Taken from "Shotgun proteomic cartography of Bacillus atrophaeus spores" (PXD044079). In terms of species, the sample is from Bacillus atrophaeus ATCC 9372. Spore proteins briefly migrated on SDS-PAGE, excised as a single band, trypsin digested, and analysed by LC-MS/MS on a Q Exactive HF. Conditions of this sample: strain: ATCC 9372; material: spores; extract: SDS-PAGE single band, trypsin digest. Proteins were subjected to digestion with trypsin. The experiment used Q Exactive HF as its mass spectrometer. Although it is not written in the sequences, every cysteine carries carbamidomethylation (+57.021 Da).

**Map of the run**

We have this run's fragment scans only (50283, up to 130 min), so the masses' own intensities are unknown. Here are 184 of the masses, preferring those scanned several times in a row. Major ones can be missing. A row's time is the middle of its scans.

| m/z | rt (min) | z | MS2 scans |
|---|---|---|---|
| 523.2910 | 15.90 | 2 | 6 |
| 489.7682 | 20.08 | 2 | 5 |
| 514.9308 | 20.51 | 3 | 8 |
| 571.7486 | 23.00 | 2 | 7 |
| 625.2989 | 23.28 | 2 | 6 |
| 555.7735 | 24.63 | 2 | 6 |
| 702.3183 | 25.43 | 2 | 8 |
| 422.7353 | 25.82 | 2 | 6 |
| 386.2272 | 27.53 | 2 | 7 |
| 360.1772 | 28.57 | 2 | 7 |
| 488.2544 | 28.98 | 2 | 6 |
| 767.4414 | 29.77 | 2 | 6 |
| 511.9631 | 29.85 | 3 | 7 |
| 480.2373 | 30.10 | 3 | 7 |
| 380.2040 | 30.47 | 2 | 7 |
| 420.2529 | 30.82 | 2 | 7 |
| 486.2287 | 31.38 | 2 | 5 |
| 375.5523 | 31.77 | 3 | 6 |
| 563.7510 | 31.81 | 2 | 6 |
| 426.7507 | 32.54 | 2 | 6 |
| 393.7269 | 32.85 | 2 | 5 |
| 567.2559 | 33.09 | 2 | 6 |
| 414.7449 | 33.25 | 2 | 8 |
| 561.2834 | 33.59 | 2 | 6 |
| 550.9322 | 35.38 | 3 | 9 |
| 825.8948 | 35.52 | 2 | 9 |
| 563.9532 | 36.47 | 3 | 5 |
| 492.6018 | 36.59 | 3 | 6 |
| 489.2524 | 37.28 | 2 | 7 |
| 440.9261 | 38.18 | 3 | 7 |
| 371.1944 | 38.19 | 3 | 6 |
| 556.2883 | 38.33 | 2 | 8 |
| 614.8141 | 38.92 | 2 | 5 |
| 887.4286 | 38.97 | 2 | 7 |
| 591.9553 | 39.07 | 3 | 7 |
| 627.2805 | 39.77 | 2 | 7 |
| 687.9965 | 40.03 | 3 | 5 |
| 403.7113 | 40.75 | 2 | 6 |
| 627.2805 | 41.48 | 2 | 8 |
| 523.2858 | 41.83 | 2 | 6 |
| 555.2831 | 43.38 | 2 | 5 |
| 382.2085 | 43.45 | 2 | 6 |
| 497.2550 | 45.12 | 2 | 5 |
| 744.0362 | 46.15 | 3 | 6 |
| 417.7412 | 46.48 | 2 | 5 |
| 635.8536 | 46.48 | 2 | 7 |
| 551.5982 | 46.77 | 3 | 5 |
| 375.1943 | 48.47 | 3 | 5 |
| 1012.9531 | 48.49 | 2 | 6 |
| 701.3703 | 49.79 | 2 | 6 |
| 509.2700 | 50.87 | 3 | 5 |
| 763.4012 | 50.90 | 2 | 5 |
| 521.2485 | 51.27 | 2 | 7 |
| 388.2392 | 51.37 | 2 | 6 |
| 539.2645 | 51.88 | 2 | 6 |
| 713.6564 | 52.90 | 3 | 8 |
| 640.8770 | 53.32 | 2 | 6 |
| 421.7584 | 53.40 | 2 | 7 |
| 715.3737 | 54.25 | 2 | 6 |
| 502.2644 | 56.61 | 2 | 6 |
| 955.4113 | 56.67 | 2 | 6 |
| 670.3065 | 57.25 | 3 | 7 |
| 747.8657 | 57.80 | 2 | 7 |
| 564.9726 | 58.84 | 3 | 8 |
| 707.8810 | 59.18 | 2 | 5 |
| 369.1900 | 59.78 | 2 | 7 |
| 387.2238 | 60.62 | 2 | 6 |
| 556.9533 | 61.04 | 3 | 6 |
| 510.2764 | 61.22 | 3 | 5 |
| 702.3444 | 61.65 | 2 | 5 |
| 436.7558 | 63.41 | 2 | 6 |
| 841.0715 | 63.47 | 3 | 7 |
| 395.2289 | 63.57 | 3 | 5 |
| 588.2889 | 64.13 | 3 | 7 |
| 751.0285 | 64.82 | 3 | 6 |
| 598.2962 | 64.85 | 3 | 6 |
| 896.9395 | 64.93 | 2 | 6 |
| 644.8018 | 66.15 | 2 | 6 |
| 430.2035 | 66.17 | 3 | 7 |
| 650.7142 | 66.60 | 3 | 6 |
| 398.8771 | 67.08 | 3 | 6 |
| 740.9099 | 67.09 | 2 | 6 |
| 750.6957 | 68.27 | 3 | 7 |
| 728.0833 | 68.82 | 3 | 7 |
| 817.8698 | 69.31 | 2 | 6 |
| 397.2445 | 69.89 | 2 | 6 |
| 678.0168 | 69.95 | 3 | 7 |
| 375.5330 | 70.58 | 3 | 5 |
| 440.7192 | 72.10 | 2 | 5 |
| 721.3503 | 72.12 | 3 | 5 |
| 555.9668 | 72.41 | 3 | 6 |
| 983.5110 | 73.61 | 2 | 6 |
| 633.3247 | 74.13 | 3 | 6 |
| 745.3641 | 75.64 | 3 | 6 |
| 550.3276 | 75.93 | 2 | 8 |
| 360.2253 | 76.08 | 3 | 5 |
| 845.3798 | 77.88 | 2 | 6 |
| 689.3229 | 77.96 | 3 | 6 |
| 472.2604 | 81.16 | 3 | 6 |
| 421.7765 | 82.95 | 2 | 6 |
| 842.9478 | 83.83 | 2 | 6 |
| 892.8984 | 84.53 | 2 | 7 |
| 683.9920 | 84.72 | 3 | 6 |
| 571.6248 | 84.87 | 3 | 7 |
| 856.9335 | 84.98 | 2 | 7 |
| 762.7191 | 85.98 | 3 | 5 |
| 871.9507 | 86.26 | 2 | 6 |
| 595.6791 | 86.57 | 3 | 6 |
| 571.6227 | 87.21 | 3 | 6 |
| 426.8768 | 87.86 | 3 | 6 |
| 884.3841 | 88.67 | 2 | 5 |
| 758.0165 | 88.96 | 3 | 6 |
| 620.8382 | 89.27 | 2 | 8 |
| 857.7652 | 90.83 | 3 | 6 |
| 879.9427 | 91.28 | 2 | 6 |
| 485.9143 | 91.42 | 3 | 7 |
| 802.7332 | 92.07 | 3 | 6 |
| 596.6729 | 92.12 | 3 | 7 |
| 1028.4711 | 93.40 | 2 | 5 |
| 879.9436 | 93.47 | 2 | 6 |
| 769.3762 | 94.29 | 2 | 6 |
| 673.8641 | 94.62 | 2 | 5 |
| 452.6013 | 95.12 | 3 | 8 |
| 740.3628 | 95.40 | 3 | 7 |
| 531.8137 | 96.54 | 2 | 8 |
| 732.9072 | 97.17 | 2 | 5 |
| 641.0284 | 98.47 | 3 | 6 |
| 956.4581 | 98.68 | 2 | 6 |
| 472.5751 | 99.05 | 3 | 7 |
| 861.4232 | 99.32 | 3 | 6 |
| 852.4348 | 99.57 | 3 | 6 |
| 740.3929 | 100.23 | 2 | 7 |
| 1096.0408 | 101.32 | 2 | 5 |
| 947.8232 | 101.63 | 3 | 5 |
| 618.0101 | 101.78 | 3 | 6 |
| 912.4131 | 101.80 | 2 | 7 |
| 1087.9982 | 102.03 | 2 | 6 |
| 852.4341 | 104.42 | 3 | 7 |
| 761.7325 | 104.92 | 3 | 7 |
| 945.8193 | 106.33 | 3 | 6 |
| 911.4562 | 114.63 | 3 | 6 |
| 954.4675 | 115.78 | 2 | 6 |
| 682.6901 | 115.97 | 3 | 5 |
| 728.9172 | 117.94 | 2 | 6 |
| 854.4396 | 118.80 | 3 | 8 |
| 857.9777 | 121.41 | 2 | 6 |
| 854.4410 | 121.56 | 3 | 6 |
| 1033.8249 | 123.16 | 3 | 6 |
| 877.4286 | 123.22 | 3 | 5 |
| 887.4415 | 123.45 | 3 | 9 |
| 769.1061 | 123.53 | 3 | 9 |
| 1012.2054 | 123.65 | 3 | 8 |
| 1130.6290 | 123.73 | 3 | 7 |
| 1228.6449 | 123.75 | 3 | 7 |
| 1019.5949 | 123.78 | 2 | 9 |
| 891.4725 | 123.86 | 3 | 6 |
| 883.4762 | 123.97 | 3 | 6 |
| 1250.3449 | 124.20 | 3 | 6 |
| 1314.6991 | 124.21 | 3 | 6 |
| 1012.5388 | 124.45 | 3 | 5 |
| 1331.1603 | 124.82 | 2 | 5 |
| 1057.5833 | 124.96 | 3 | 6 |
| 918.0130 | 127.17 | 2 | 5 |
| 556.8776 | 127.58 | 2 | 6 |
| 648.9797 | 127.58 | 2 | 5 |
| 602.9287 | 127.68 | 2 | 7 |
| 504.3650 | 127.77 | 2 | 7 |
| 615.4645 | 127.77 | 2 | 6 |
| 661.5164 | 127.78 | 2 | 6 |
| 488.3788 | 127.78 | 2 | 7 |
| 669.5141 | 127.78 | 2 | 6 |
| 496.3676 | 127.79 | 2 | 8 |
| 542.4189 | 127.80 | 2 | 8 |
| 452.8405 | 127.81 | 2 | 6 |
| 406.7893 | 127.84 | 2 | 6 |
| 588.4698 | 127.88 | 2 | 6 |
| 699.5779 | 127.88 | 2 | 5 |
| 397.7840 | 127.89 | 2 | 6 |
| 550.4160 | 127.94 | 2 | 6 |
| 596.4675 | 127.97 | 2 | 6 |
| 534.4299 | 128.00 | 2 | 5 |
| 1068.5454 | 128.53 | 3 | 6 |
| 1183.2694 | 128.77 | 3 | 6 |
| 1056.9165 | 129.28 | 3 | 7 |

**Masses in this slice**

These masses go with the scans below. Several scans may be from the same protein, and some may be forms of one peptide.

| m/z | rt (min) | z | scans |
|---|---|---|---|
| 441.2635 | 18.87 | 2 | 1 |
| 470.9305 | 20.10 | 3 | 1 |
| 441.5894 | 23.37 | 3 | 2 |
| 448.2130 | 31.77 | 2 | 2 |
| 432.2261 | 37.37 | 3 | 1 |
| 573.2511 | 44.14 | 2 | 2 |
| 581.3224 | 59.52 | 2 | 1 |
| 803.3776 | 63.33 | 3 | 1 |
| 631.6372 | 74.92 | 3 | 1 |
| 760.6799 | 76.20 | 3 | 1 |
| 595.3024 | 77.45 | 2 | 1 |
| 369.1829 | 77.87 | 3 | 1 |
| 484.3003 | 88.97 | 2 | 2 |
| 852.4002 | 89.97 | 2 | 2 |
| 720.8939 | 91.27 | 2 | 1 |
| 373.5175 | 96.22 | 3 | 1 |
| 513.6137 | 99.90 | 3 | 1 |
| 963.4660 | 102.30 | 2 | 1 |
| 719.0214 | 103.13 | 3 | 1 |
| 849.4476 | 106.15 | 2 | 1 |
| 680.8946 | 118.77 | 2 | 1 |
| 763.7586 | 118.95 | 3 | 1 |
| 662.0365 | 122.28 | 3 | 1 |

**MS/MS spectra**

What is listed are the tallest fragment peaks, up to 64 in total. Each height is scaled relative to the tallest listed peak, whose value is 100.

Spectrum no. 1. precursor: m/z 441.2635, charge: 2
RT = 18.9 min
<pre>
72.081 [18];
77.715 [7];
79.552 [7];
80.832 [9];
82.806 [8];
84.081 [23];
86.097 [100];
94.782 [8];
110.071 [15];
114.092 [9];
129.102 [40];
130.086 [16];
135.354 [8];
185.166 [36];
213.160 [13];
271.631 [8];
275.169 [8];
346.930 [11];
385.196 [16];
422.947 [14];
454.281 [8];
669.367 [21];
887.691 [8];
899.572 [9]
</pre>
Likeliest peptide: IVNTHGIK (90%)
Ion assignments:
y4	454.281
y6	669.367
b2	213.160
y1-H2O	129.102
y1-NH3	130.086
a2	185.166
imm V	72.081
imm K-NH3	84.081
imm L/I	86.097
imm H	110.071

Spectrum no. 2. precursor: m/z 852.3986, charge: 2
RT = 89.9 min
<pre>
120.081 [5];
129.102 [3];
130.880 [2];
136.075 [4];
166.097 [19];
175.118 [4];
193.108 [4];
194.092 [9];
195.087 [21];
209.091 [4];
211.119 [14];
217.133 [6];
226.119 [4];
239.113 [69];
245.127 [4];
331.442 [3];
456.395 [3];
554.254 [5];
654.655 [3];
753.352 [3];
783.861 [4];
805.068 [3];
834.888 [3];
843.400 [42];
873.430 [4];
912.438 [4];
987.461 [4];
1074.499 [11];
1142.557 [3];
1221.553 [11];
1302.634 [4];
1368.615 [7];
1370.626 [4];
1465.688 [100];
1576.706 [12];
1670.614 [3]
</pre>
Likeliest peptide: GEVEFQNVSFQYEK (60%)
Ion assignments:
y9	1142.557
y1-H2O	129.102
precursor-H2O++	843.400
imm F	120.081
imm Y	136.075

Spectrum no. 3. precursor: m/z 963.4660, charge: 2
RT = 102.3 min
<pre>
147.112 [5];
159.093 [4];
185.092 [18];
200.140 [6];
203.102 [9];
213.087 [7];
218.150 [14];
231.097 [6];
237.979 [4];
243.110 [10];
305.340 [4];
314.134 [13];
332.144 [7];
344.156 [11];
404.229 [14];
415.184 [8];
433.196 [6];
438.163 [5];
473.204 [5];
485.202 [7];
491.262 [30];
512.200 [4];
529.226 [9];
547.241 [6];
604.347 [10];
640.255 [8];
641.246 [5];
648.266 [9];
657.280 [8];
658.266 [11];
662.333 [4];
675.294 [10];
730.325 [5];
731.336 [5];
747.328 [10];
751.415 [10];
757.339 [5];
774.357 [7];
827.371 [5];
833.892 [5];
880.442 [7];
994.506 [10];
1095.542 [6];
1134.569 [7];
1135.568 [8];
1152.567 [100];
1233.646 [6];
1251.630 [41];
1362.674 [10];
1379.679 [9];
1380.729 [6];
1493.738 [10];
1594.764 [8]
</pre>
Likeliest peptide: TTETNQVGTNEFLSWAK (99%)
Ion assignments:
y1	147.112
y2	218.150
y3	404.229
y4	491.262
y5	604.347
y6	751.415
y7	880.442
y8	994.506
y9	1095.542
y10	1152.567
y11	1251.630
y12	1379.679
y13	1493.738
y14	1594.764
b2	203.102
b3	332.144
b4	433.196
b5	547.241
b6	675.294
b7	774.357
y2-H2O	200.140
y10-H2O	1134.569
y11-H2O	1233.646
y12-NH3	1362.674
b2-H2O	185.092
b3-H2O	314.134
b4-H2O	415.184
b5-H2O	529.226
b6-H2O	657.280
b6-NH3	658.266
b7-NH3	757.339
int(TE-H2O)	213.087
int(TE)	231.097
int(NQ)	243.110
int(TNQ)	344.156
imm W	159.093
y10-H2O 13C	1135.568

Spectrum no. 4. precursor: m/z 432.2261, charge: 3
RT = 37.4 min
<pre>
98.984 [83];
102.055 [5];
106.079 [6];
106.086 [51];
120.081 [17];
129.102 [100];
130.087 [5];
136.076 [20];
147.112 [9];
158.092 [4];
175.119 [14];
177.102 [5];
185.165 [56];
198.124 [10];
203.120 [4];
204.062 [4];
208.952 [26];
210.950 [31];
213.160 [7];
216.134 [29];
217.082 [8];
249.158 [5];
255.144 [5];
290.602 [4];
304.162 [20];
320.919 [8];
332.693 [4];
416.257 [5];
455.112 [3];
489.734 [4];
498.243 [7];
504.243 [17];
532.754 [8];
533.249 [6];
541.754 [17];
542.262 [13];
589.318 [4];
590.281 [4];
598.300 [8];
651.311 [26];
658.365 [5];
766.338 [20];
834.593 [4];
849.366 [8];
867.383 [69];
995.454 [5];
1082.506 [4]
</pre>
Likeliest peptide: VISKTDFAEER (99%)
Ion assignments:
y1	175.119
y2	304.162
y4	504.243
y5	651.311
y6	766.338
y7	867.383
y8++	498.243
y9	1082.506
y9++	541.754
y10++	598.300
b2	213.160
y1-NH3	158.092
y7-H2O	849.366
y8-NH3++	489.734
y9-H2O++	532.754
y9-NH3++	533.249
a2	185.165
int(SK-H2O)	198.124
int(SK)	216.134
int(TD)	217.082
imm E	102.055
imm F	120.081

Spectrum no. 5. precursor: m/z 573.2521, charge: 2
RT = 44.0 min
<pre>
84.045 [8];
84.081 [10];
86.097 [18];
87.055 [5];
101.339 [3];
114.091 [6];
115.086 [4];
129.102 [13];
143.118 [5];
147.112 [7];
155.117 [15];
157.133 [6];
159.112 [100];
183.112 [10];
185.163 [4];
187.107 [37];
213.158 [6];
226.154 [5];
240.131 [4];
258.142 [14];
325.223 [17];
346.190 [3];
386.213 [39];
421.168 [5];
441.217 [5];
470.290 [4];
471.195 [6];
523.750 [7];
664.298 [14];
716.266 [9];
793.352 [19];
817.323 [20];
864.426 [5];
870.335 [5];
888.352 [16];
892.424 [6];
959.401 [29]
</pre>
Likeliest peptide: SVAATCDYMK (99%)
Ion assignments:
y1	147.112
y3	441.217
y5	716.266
y6	817.323
y7	888.352
y8	959.401
b2	187.107
b3	258.142
y1-H2O	129.102
y7-H2O	870.335
y8-H2O++	471.195
b3-H2O	240.131
a2	159.112
imm K-NH3	84.081

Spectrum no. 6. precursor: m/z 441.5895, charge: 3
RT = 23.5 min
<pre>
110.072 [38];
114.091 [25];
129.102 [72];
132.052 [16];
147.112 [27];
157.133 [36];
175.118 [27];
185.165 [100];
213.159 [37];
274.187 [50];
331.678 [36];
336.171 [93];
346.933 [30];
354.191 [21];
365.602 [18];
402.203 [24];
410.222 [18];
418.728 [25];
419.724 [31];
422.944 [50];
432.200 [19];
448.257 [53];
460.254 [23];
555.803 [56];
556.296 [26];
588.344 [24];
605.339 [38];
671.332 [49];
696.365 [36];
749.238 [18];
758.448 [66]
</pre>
Likeliest peptide: IVNTHGIKGEVR (99%)
Ion assignments:
y1	175.118
y2	274.187
y4	460.254
y5	588.344
y7	758.448
y8++	448.257
y10++	555.803
y11++	605.339
b2	213.159
a2	185.165
imm H	110.072

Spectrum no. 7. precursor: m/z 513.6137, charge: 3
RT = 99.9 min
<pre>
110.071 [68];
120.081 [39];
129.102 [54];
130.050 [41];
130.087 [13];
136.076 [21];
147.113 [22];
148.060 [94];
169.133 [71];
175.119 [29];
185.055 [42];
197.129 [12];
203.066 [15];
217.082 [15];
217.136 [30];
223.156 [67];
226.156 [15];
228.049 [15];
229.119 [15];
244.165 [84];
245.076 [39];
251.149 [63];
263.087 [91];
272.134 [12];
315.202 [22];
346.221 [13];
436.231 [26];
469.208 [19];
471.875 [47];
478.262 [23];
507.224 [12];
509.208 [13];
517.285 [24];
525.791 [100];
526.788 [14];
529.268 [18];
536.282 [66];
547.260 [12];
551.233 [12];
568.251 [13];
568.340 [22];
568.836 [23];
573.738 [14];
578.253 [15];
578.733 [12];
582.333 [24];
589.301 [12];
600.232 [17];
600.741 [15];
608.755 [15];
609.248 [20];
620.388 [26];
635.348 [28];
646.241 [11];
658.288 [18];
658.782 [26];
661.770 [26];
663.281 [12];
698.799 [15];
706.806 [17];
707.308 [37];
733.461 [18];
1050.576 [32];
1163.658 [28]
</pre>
Likeliest peptide: KIQIHLMEGLIDE (99%)
Ion assignments:
y1	148.060
y2	263.087
b5	620.388
b9	1050.576
b9++	525.791
b10	1163.658
b10++	582.333
y1-H2O	130.050
y2-H2O	245.076
imm H	110.071

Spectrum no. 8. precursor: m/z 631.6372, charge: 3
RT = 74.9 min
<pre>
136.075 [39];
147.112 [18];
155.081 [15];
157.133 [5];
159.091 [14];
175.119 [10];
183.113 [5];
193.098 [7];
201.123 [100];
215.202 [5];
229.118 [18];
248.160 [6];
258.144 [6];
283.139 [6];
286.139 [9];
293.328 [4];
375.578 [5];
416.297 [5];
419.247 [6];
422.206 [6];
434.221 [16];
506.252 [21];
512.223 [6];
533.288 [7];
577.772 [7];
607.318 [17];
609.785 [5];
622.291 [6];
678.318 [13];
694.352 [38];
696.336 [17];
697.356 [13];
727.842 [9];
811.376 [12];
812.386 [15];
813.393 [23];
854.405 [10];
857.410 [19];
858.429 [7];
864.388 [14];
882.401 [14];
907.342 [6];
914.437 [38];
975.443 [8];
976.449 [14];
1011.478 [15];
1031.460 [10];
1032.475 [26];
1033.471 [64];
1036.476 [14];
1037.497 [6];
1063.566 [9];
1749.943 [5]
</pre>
Likeliest peptide: IVSHDGSWPGYSTSMIR (98%)
Ion assignments:
y1	175.119
y3	419.247
y5	607.318
y6	694.352
y7	857.410
y8	914.437
y9	1011.478
y9++	506.252
b7	696.336
b8	882.401
b10	1036.476
b7-H2O	678.318
b8-H2O	864.388
imm Y	136.075
imm W	159.091
Probable co-eluting peptide: DLGYDYVSAEK/2 at m/z 630.29, with y1 147.112, b2 229.118, b3 286.139, y4 434.221, y5 533.288, y7 811.376, y9 1031.460

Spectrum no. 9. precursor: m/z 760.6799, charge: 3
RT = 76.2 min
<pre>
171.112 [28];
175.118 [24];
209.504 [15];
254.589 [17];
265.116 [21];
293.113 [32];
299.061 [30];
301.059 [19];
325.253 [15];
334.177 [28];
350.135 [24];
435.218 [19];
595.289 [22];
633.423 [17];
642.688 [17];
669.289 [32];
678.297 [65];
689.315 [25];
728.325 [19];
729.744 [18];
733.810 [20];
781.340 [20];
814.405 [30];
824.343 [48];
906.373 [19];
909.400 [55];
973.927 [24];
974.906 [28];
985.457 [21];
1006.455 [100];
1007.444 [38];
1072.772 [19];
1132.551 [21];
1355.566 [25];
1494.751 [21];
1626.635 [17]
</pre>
Likeliest peptide: AVYEGIYEPDHPQADESGFR (90%)
Ion assignments:
y1	175.118
y5	595.289
y7	781.340
y8	909.400
y9	1006.455
y12	1355.566
y12++	678.297
y14++	824.343
y17++	973.927
b2	171.112
b3	334.177
y12-H2O++	669.289
y13-H2O++	733.810
int(YE-CO)	265.116
int(YE)	293.113
int(YEG)	350.135

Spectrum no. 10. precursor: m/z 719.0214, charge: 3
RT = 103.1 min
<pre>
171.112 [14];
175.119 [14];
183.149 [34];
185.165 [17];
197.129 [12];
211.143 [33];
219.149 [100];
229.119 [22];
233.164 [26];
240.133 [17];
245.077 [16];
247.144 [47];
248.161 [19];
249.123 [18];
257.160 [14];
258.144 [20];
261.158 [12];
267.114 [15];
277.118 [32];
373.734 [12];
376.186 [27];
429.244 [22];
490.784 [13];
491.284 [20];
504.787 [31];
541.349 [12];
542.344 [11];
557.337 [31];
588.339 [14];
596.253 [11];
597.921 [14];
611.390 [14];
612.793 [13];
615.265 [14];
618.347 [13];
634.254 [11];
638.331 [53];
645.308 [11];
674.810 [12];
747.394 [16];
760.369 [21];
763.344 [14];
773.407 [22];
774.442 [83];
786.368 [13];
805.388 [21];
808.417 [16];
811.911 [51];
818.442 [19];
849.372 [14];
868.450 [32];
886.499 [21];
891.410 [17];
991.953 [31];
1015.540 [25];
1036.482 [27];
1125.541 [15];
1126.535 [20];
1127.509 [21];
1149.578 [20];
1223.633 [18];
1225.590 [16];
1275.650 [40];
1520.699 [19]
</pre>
Likeliest peptide: VFEFIDEPYELTDKPNAK (99%)
Ion assignments:
y4	429.244
y5	557.337
y7	773.407
y8	886.499
y9	1015.540
y11	1275.650
y11++	638.331
y13++	760.369
b2	247.144
b3	376.186
a2	219.149

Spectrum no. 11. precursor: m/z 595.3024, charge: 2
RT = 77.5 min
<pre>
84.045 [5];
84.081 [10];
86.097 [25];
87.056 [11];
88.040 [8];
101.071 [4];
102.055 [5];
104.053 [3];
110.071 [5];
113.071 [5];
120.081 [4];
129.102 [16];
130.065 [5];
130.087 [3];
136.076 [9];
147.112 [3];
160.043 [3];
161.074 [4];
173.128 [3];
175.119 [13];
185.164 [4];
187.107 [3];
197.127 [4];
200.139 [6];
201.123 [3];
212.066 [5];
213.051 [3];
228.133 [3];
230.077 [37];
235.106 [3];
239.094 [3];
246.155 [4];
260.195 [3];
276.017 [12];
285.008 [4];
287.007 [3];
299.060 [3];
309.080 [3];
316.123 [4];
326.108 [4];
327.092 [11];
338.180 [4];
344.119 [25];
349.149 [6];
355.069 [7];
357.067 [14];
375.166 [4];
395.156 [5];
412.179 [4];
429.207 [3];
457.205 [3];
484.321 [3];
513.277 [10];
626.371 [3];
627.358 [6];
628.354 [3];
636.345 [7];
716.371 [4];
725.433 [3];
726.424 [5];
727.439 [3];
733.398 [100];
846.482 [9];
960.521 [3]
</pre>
Likeliest peptide: DNNLPNYLAR (99%)
Ion assignments:
y1	175.119
y2	246.155
y5	636.345
y6	733.398
y7	846.482
y8	960.521
b2	230.077
b3	344.119
b4	457.205
y6-NH3	716.371
b2-H2O	212.066
b2-NH3	213.051
b3-H2O	326.108
b3-NH3	327.092
a1	88.040
a3	316.123
a4	429.207
int(NL-CO)	200.139
int(NL)	228.133
int(PNY)	375.166
imm L/I	86.097
imm N	87.056
imm Y	136.076

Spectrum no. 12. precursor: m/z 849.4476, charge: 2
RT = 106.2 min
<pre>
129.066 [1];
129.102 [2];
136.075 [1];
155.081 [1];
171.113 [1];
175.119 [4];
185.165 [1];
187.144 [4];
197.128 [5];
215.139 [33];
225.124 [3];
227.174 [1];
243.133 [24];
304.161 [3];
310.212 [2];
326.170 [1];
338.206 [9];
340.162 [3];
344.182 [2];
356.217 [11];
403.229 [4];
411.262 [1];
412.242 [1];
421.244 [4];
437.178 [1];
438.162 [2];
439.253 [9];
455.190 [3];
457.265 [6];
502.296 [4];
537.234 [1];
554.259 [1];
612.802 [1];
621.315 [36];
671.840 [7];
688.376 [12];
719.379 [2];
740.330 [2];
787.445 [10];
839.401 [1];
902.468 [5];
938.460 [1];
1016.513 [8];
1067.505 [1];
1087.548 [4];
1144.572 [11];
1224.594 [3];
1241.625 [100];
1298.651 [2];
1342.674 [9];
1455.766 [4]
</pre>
Likeliest peptide: EILTPGANDVWVVER (99%)
Ion assignments:
y1	175.119
y2	304.161
y3	403.229
y4	502.296
y5	688.376
y6	787.445
y7	902.468
y8	1016.513
y9	1087.548
y10	1144.572
y11	1241.625
y11++	621.315
y12	1342.674
y12++	671.840
y13	1455.766
b2	243.133
b3	356.217
b4	457.265
y11-NH3	1224.594
y11-NH3++	612.802
y13-H2O++	719.379
b2-H2O	225.124
b3-H2O	338.206
b4-H2O	439.253
a2	215.139
int(GA)	129.066
int(PG)	155.081
int(IL)	227.174
int(PGAN)	340.162
int(PGAND)	455.190
int(PGANDV)	554.259

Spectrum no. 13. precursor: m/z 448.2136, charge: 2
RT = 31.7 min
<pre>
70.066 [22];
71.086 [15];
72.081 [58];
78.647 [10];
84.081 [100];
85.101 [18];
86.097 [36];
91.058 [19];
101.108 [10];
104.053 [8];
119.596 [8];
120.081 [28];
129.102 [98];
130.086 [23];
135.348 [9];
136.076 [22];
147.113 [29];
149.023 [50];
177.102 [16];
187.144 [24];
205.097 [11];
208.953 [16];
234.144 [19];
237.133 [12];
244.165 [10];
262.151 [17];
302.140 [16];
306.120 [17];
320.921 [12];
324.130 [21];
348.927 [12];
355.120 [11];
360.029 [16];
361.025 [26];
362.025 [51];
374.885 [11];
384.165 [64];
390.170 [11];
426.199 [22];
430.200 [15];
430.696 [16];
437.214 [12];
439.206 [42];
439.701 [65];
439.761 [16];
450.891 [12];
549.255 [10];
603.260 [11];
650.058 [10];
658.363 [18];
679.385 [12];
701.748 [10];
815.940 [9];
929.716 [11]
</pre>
Likeliest peptide: no peptide assigned

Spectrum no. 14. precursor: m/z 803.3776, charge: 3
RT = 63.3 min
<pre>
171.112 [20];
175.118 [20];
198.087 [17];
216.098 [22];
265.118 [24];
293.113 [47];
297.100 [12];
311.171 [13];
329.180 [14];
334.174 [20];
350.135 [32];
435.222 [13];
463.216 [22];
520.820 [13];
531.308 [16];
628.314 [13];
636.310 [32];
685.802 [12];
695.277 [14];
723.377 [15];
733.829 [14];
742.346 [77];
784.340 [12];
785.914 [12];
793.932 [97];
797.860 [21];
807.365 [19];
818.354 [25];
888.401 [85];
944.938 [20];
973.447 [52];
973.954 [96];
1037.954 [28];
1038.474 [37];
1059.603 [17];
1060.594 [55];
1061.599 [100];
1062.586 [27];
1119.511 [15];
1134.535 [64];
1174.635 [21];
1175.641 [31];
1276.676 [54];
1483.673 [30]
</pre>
Compared with scan 9, this peptide measures about 128.09 Da heavier. The peaks in common include scan 9's b2 and b3. Shifted by that mass, divided by the ion's charge: scan 9's y5 to 723.377 (y6 here), y9 to 1134.535 (y10 here), y12 to 1483.673 (y13 here), y12++ to 742.346 (y13++ here), y14++ to 888.401 (y15++ here).
Likeliest peptide: AVYEGIYEPDHPQADESGFRK (90%)
Ion assignments:
y6	723.377
y10	1134.535
y11++	636.310
y13	1483.673
y13++	742.346
y15++	888.401
y16++	944.938
y17++	973.447
y18++	1037.954
y19++	1119.511
b2	171.112
b3	334.174
b4	463.216
y13-NH3++	733.829
y14-H2O++	797.860
a4	435.222
int(YEG)	350.135
y17++ 13C	973.954

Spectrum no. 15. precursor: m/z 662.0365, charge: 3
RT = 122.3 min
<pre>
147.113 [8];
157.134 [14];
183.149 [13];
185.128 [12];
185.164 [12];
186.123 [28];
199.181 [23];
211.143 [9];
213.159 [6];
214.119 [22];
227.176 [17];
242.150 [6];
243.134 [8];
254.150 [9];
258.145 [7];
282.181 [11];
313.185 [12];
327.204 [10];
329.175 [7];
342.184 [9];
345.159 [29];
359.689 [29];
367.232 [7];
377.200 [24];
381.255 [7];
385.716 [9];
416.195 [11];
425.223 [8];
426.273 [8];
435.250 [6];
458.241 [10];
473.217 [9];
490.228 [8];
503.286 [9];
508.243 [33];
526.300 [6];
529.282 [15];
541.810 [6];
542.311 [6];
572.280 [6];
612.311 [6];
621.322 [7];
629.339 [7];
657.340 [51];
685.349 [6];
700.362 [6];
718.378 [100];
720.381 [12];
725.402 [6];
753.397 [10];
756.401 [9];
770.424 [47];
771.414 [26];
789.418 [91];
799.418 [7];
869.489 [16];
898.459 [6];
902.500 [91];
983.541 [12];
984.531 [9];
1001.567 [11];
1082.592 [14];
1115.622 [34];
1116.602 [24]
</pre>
Likeliest peptide: IACLAQLVNVIAPIMTEK (99%)
Ion assignments:
y1	147.113
y3	377.200
y4	508.243
y5	621.322
y6	718.378
y6++	359.689
y7	789.418
y8	902.500
y9	1001.567
y10	1115.622
b2	185.128
b3	345.159
b4	458.241
b5	529.282
b6	657.340
b7	770.424
b8	869.489
b9	983.541
b10	1082.592
y2-H2O	258.145
y4-H2O	490.228
y6-H2O	700.362
y7-H2O	771.414
y9-NH3	984.531
b7-NH3	753.397
a2	157.134
a6	629.339
int(PI-CO)	183.149
int(LV-CO)	185.164
int(VN-CO)	186.123
int(PI)	211.143
int(LV)	213.159
int(VN)	214.119
int(QL)	242.150
int(IAP)	282.181
int(LAQ)	313.185
int(LVN)	327.204
int(PIM)	342.184
int(ACLA)	416.195
int(LAQL)	426.273
int(CLAQ)	473.217

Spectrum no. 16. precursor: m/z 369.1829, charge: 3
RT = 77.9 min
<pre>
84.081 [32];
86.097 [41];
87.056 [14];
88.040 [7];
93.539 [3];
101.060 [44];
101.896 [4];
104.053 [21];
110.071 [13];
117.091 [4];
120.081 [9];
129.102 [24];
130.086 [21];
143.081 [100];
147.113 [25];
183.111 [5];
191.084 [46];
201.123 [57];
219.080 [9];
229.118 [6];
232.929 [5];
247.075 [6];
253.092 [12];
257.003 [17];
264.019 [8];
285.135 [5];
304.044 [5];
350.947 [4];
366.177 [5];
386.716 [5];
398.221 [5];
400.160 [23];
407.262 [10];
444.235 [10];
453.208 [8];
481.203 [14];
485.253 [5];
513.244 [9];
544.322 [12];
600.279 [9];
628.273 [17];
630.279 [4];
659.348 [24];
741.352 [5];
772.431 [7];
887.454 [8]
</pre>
Likeliest peptide: SMDLDHFIK (99%)
Ion assignments:
y1	147.113
y3	407.262
y4	544.322
y5	659.348
y6	772.431
y6++	386.716
y7	887.454
y7++	444.235
b2	219.080
y1-H2O	129.102
y1-NH3	130.086
a2	191.084
int(LDH)	366.177
int(DHF)	400.160
int(DLDH)	481.203
int(LDHF)	513.244
imm K-NH3	84.081
imm L/I	86.097
imm D	88.040
imm M	104.053
imm H	110.071
imm F	120.081

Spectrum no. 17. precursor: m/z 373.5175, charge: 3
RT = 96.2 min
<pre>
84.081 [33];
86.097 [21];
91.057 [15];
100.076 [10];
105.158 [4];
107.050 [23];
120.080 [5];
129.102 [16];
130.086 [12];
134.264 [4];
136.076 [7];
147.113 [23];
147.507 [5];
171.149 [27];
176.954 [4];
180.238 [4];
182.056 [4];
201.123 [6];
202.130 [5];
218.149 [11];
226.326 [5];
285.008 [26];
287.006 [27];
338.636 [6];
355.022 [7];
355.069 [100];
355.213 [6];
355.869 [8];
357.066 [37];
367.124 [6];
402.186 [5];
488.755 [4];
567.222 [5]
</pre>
Likeliest peptide: unassigned

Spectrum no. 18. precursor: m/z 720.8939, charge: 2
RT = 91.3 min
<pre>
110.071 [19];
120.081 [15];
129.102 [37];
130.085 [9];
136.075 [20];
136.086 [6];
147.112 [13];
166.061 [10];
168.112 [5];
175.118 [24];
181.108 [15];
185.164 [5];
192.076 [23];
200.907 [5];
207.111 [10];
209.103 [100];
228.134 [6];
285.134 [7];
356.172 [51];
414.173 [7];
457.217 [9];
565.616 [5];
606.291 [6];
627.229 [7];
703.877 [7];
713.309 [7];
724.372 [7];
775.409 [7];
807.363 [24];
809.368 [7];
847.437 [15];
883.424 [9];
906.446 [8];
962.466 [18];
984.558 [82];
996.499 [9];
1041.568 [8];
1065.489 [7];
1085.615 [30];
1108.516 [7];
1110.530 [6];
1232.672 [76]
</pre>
Likeliest peptide: AHFTPLSWNVIR (90%)
Ion assignments:
y1	175.118
y8	984.558
y9	1085.615
y10	1232.672
b2	209.103
b3	356.172
b4	457.217
a2	181.108
int(HF)	285.134
imm H	110.071
imm F	120.081

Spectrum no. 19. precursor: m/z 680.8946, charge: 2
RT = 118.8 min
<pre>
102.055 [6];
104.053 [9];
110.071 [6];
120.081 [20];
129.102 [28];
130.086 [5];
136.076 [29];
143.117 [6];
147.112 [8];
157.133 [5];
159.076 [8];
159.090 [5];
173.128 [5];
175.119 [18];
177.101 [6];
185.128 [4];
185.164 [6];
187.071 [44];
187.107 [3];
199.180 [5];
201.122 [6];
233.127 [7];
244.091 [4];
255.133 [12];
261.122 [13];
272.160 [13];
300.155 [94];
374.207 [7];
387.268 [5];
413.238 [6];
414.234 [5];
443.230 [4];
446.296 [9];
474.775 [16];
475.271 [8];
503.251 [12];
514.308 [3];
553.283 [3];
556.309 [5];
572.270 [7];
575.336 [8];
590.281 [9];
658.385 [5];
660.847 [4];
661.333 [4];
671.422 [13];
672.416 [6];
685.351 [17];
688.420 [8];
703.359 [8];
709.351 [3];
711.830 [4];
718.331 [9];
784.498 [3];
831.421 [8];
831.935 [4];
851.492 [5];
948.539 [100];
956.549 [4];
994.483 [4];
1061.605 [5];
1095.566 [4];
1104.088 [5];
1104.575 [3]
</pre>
Likeliest peptide: DALIPYIESIVK (90%)
Ion assignments:
y1	147.112
y4	446.296
y5	575.336
y6	688.420
y7	851.492
y8	948.539
y8++	474.775
b2	187.071
b3	300.155
b4	413.238
y1-H2O	129.102
y1-NH3	130.086
a2	159.076
a3	272.160
int(AL-CO)	157.133
int(SI-CO)	173.128
int(AL)	185.128
int(SI)	201.122
int(PY-CO)	233.127
int(PY)	261.122
int(IPY)	374.207
int(PYIE)	503.251
int(PYIES)	590.281
int(PYIESI)	703.359
imm E	102.055
imm Y	136.076

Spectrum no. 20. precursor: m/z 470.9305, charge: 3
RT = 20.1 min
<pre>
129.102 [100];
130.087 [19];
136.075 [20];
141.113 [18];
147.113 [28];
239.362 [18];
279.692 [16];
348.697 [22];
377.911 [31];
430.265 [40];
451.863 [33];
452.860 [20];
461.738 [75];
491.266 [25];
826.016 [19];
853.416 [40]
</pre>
Likeliest peptide: KREFYEKPSVK (90%)
Ion assignments:
y1	147.113
y4	430.265
b6	853.416
b7++	491.266
y1-H2O	129.102
y1-NH3	130.087
imm Y	136.075

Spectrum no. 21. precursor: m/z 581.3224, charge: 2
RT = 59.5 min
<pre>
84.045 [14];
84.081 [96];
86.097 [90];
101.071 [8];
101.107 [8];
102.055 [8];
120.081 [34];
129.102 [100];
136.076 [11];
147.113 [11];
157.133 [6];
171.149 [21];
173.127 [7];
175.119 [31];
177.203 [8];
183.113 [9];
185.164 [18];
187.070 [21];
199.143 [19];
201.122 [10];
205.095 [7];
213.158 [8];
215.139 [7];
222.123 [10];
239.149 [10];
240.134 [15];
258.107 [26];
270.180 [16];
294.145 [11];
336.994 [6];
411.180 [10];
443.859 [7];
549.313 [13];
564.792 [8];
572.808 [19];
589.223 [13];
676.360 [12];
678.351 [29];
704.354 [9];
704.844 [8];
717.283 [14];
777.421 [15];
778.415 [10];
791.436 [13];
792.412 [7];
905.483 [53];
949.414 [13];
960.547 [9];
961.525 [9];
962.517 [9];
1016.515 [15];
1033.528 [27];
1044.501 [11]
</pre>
Likeliest peptide: KQNLENLFR (99%)
Ion assignments:
y1	175.119
y4	549.313
y5	678.351
y6	791.436
y7	905.483
y8	1033.528
y8-NH3	1016.515
b2-H2O	239.149
b2-NH3	240.134
a1	101.107
precursor-NH3++	572.808
imm E-H2O	84.045
imm K-NH3	84.081
imm L/I	86.097
imm Q	101.071
imm E	102.055
imm F	120.081

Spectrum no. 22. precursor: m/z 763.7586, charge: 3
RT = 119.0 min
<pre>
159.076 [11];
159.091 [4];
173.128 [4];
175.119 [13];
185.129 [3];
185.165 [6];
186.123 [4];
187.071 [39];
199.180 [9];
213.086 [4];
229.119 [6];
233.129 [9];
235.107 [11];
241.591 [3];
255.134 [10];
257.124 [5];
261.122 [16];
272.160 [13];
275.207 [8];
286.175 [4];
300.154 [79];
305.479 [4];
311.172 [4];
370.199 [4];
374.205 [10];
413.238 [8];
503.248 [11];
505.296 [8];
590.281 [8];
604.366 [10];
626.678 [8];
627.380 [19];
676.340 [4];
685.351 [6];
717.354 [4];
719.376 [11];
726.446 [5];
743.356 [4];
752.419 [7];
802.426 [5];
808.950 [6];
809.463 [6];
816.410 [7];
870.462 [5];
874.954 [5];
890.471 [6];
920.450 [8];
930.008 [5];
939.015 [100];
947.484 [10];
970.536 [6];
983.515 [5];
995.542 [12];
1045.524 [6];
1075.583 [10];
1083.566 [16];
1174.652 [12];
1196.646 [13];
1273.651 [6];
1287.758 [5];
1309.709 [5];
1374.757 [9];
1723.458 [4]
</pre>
Relative to scan 19, the neutral mass is about 928.48 Da heavier. Recurring here: scan 19's b2, b3 and b4. Shifted by that mass, divided by the ion's charge: that scan's y1 to 1075.583 (y9 here), y4 to 1374.757 (y12 here), y8++ to 939.015 (y16++ here).
Likeliest peptide: DALIPYIESIVKDIDVTEKK (99%)
Ion assignments:
y2	275.207
y4	505.296
y5	604.366
y9	1075.583
y10	1174.652
y11	1287.758
y12	1374.757
y13++	752.419
y14++	808.950
y16++	939.015
y17++	995.542
b2	187.071
b3	300.154
b4	413.238
y16-H2O++	930.008
b11-H2O	1196.646
a2	159.076
a3	272.160
int(AL)	185.129
int(DI)	229.119
int(PY-CO)	233.129
int(PY)	261.122
int(IPY)	374.205
int(PYIE)	503.248
int(PYIES)	590.281

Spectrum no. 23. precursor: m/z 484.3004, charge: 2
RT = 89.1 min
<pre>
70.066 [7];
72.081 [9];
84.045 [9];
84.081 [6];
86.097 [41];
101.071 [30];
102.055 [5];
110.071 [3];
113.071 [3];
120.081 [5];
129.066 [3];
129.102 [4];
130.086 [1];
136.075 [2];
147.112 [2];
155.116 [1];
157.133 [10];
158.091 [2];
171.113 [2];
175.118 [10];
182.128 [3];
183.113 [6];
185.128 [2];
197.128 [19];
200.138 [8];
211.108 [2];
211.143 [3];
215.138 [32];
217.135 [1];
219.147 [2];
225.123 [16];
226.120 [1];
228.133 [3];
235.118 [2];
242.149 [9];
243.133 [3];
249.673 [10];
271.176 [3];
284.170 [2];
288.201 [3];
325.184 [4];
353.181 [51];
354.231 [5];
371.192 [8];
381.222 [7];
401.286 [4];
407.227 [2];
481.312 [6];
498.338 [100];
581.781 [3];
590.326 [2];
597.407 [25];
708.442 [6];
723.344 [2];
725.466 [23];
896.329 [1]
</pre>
Likeliest peptide: ELQVPLIR (99%)
Ion assignments:
y1	175.118
y2	288.201
y3	401.286
y4	498.338
y4++	249.673
y5	597.407
y6	725.466
b2	243.133
b3	371.192
y1-NH3	158.091
y2-NH3	271.176
y4-NH3	481.312
y6-NH3	708.442
b2-H2O	225.123
b3-H2O	353.181
a1	102.055
a2	215.138
int(VP)	197.128
int(QV-CO)	200.138
int(PL)	211.143
int(QV)	228.133
int(LQ)	242.149
int(QVP)	325.184
imm P	70.066
imm V	72.081
imm E-H2O	84.045
imm L/I	86.097
imm Q	101.071

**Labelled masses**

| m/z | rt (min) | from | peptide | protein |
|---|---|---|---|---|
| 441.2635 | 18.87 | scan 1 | IVNTHGIK | rimM |
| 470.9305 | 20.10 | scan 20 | KREFYEKPSVK | rpsU |
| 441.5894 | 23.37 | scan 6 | IVNTHGIKGEVR | rimM |
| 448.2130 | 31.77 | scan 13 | not assigned | - |
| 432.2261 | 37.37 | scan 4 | VISKTDFAEER | rimM |
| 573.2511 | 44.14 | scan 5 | SVAATCDYMK | non-reducing end alpha-L-arabinofuranosidase (A0ABN3ZCB6) |
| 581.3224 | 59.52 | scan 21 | KQNLENLFR | PbpE (A0ABN3ZA57) |
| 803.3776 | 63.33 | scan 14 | AVYEGIYEPDHPQADESGFRK | non-reducing end alpha-L-arabinofuranosidase (A0ABN3ZCB6) |
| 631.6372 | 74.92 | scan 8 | IVSHDGSWPGYSTSMIR | PbpE (A0ABN3ZA57) |
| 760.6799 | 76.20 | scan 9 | AVYEGIYEPDHPQADESGFR | non-reducing end alpha-L-arabinofuranosidase (A0ABN3ZCB6) |
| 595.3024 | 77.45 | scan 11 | DNNLPNYLAR | non-reducing end alpha-L-arabinofuranosidase (A0ABN3ZCB6) |
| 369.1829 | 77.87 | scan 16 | SMDLDHFIK | non-reducing end alpha-L-arabinofuranosidase (A0ABN3ZCB6) |
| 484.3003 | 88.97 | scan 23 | ELQVPLIR | non-reducing end alpha-L-arabinofuranosidase (A0ABN3ZCB6) |
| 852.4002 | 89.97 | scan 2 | GEVEFQNVSFQYEK (uncertain) | ABC transporter ATP-binding protein (A0ABN3Z6U8), if the peptide is right |
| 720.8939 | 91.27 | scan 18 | AHFTPLSWNVIR | non-reducing end alpha-L-arabinofuranosidase (A0ABN3ZCB6) |
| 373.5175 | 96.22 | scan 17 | not assigned | - |
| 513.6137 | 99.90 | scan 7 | KIQIHLMEGLIDE | rimM |
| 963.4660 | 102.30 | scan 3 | TTETNQVGTNEFLSWAK | non-reducing end alpha-L-arabinofuranosidase (A0ABN3ZCB6) |
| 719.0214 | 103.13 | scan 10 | VFEFIDEPYELTDKPNAK | ABC transporter ATP-binding protein (A0ABN3Z6U8) |
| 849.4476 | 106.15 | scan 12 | EILTPGANDVWVVER | rimM |
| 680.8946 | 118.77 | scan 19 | DALIPYIESIVK | rimM |
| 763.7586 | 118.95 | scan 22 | DALIPYIESIVKDIDVTEKK | rimM |
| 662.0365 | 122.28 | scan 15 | IACLAQLVNVIAPIMTEK | non-reducing end alpha-L-arabinofuranosidase (A0ABN3ZCB6) |

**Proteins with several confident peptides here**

- Scans 1, 4, 6, 7, 12, 19 and 22: 7 peptides of Ribosome maturation factor RimM (rimM, A0ABM5LW75). These scans cover residues 11-33, 124-138 and 143-174 of its 174 residues.
- Scans 3, 5, 9, 11, 14, 15, 16, 18 and 23: 9 peptides of non-reducing end alpha-L-arabinofuranosidase (BATR1942_12120, A0ABN3ZCB6). These scans cover residues 32-52, 60-67, 99-115, 249-277, 344-361 and 484-495 of its 498 residues.
- Scans 8 and 21: 2 peptides of PbpE (BATR1942_00405, A0ABN3ZA57). These scans cover residues 6-14 and 300-316 of its 453 residues.